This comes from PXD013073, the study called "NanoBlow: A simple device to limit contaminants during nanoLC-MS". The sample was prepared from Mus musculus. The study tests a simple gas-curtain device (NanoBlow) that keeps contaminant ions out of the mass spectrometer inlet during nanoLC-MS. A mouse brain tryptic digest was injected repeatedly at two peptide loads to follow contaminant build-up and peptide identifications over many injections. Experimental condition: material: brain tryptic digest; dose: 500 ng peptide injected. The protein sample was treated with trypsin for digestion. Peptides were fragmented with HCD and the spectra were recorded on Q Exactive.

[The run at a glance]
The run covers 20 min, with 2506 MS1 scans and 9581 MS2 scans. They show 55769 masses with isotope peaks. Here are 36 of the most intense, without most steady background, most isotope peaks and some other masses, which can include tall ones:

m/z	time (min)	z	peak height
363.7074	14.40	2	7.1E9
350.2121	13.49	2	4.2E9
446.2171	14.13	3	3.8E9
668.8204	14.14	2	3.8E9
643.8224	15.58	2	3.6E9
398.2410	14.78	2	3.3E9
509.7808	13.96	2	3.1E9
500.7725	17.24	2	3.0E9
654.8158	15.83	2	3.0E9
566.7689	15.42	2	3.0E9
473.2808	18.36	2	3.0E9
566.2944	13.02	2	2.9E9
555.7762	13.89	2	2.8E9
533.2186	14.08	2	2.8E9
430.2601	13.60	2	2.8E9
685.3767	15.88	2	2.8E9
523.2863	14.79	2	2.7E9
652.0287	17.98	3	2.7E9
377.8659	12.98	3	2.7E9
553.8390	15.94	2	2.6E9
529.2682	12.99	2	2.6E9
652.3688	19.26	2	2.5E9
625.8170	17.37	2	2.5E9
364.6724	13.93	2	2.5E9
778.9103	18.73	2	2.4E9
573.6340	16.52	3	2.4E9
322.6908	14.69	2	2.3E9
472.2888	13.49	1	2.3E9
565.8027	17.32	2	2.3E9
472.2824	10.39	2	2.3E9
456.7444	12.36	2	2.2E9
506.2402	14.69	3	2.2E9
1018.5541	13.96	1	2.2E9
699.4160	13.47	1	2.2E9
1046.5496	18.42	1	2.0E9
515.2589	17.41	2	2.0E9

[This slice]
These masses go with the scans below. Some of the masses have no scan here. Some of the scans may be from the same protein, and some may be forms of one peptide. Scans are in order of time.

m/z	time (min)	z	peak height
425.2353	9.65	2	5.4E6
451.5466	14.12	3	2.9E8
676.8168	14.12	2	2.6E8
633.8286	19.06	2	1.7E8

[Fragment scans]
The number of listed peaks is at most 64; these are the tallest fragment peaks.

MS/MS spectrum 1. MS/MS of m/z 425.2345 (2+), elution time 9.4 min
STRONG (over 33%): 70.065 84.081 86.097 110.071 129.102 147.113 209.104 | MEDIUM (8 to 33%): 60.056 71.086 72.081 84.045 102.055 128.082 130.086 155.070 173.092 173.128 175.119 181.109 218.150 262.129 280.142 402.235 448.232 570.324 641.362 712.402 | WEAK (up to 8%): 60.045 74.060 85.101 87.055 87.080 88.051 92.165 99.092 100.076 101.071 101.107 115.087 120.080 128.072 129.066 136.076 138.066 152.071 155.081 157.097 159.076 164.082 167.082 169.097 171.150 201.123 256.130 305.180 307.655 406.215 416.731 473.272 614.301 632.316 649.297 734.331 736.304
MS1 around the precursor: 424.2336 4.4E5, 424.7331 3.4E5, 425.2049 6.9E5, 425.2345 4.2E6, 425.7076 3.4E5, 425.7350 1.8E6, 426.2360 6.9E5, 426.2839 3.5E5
Fragment matches:
* 110.071 = imm H
* 209.104 = b2
* 129.102 = y1-H2O
* 70.065 = imm P
* 84.081 = imm K-NH3
* 147.113 = y1
* 402.235 = y4
* 181.109 = a2
* 130.086 = y1-NH3
* 570.324 = y6
* 262.129 = b3-H2O
* 641.362 = y7
* 280.142 = b3
* 448.232 = b5
* 218.150 = y2
* 712.402 = y8
* 169.097 = int AP
* 159.076 = int SA
* 201.123 = y2-NH3
* 305.180 = y3
* 256.130 = int APS
* 307.655 = b7-H2O^2
* 614.301 = b7-H2O
* 632.316 = b7
* 101.107 = imm K
* 60.045 = imm S
* 473.272 = y5
Best match: HAAPAPSAK
Conf.: high
From: Dihydropyrimidinase-related protein 1 (Crmp1, P97427)

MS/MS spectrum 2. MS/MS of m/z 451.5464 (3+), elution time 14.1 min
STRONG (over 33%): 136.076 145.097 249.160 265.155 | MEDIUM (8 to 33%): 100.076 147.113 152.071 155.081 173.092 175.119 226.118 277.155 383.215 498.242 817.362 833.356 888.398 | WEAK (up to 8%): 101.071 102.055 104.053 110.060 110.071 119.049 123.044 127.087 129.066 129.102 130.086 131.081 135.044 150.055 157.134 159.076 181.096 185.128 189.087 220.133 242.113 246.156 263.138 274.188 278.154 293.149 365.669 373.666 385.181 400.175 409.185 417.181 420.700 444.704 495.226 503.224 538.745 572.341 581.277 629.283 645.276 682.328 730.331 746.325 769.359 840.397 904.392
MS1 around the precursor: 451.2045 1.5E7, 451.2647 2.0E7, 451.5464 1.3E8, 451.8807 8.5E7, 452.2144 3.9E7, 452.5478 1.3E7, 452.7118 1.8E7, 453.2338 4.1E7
Fragment matches:
* 136.076 = imm Y
* 249.160 = a2
* 145.097 = int AT-CO
* 173.092 = int AT
* 155.081 = int AT-H2O
* 383.215 = y3
* 175.119 = y1
* 277.155 = b2
* 498.242 = y4
* 833.356 = y7
* 246.156 = y2
* 110.071 = imm H
* 769.359 = y7-CH4SO
* 417.181 = y7^2
* 157.134 = int LA-CO
* 904.392 = y8
* 185.128 = int LA
* 104.053 = imm M
* 840.397 = y8-CH4SO
* 503.224 = y9^2
* 682.328 = y6-CH4SO
* 159.076 = int AS
* 746.325 = y6
* 373.666 = y6^2
* 581.277 = y5-CH4SO
* 645.276 = y5
* 131.081 = int AS-CO
* 538.745 = y10^2
* 385.181 = y7-CH4SO^2
* 189.087 = int ST
Best match: YLATASTM[Oxidation]DHAR
Conf.: high
From: Isoform 4 of Myelin basic protein (Mbp, P04370-4) (or a close relative)

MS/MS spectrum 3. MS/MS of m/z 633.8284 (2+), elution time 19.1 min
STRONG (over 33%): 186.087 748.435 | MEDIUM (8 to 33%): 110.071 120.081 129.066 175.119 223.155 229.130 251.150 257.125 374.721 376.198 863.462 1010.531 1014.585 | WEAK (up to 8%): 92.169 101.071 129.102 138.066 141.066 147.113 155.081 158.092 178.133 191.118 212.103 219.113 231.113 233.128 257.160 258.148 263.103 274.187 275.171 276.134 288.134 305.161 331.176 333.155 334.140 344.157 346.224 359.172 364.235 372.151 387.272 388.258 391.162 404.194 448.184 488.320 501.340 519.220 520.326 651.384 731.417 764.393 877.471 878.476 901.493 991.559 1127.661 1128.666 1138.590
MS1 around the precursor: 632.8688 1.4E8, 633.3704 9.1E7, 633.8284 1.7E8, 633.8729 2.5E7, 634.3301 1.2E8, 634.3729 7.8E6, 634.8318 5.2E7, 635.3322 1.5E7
Fragment matches:
* 748.435 = y6
* 186.087 = b3
* 229.130 = a4
* 863.462 = y7
* 257.125 = b4
* 1010.531 = y8
* 120.081 = imm F
* 129.066 = b2
* 374.721 = y6^2
* 376.198 = a5
* 175.119 = y1
* 263.103 = int FD
* 101.071 = a2
* 488.320 = y4
* 191.118 = int AF-CO
* 651.384 = y5
* 519.220 = b6
* 404.194 = b5
* 274.187 = y2
* 257.160 = y2-NH3
* 387.272 = y3
* 219.113 = int AF
* 333.155 = int GGAF
* 276.134 = int GAF
* 391.162 = int GAFD
* 158.092 = a3
* 334.140 = int AFD
* 1138.590 = y10
Best match: AGGAFDPYTLVR
Conf.: high
From: Synaptogyrin-1 (Syngr1, O55100)
Likely interfering peptide: HLLGVEDLLQK (2+), giving y1 147.113, b2 251.150, y2 275.171, b3 364.235, y3 388.258, y4 501.340, b5 520.326, b7 764.393, y8 901.493, y9 1014.585, y10 1127.661

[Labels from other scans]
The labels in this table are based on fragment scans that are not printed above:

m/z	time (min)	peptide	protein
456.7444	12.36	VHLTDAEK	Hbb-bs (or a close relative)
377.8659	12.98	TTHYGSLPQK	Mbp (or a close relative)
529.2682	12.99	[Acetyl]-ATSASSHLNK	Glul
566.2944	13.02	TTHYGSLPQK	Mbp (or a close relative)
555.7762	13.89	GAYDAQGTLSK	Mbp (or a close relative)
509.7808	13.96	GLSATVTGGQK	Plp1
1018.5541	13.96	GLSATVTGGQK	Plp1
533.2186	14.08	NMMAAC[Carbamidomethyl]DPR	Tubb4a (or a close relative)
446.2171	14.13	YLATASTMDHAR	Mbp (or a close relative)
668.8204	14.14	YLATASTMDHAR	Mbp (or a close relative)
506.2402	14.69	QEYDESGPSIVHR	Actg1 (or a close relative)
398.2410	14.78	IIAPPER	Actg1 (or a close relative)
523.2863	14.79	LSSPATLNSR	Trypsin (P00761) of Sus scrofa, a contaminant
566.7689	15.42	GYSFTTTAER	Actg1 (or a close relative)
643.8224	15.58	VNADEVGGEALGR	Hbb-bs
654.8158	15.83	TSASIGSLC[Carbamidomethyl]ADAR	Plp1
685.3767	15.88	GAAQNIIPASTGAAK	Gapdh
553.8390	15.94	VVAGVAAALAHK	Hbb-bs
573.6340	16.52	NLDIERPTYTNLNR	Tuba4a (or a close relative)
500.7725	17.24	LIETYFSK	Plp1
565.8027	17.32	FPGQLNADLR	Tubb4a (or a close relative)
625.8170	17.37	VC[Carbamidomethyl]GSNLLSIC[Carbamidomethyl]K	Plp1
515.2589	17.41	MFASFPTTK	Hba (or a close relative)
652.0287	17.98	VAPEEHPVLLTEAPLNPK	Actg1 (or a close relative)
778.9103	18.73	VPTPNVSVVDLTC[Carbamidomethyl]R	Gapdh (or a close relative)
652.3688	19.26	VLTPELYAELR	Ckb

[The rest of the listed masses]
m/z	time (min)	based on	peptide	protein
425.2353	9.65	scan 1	HAAPAPSAK	Crmp1
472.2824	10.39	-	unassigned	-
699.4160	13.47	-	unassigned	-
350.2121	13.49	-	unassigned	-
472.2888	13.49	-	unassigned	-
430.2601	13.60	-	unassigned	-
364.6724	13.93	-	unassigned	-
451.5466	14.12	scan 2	YLATASTM[Oxidation]DHAR	Mbp (or a close relative)
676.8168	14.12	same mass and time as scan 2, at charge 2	YLATASTM[Oxidation]DHAR	Mbp (or a close relative)
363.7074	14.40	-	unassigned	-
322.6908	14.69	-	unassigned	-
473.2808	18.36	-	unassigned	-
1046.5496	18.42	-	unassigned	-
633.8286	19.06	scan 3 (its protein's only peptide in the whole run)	AGGAFDPYTLVR	Syngr1 (rests on one peptide)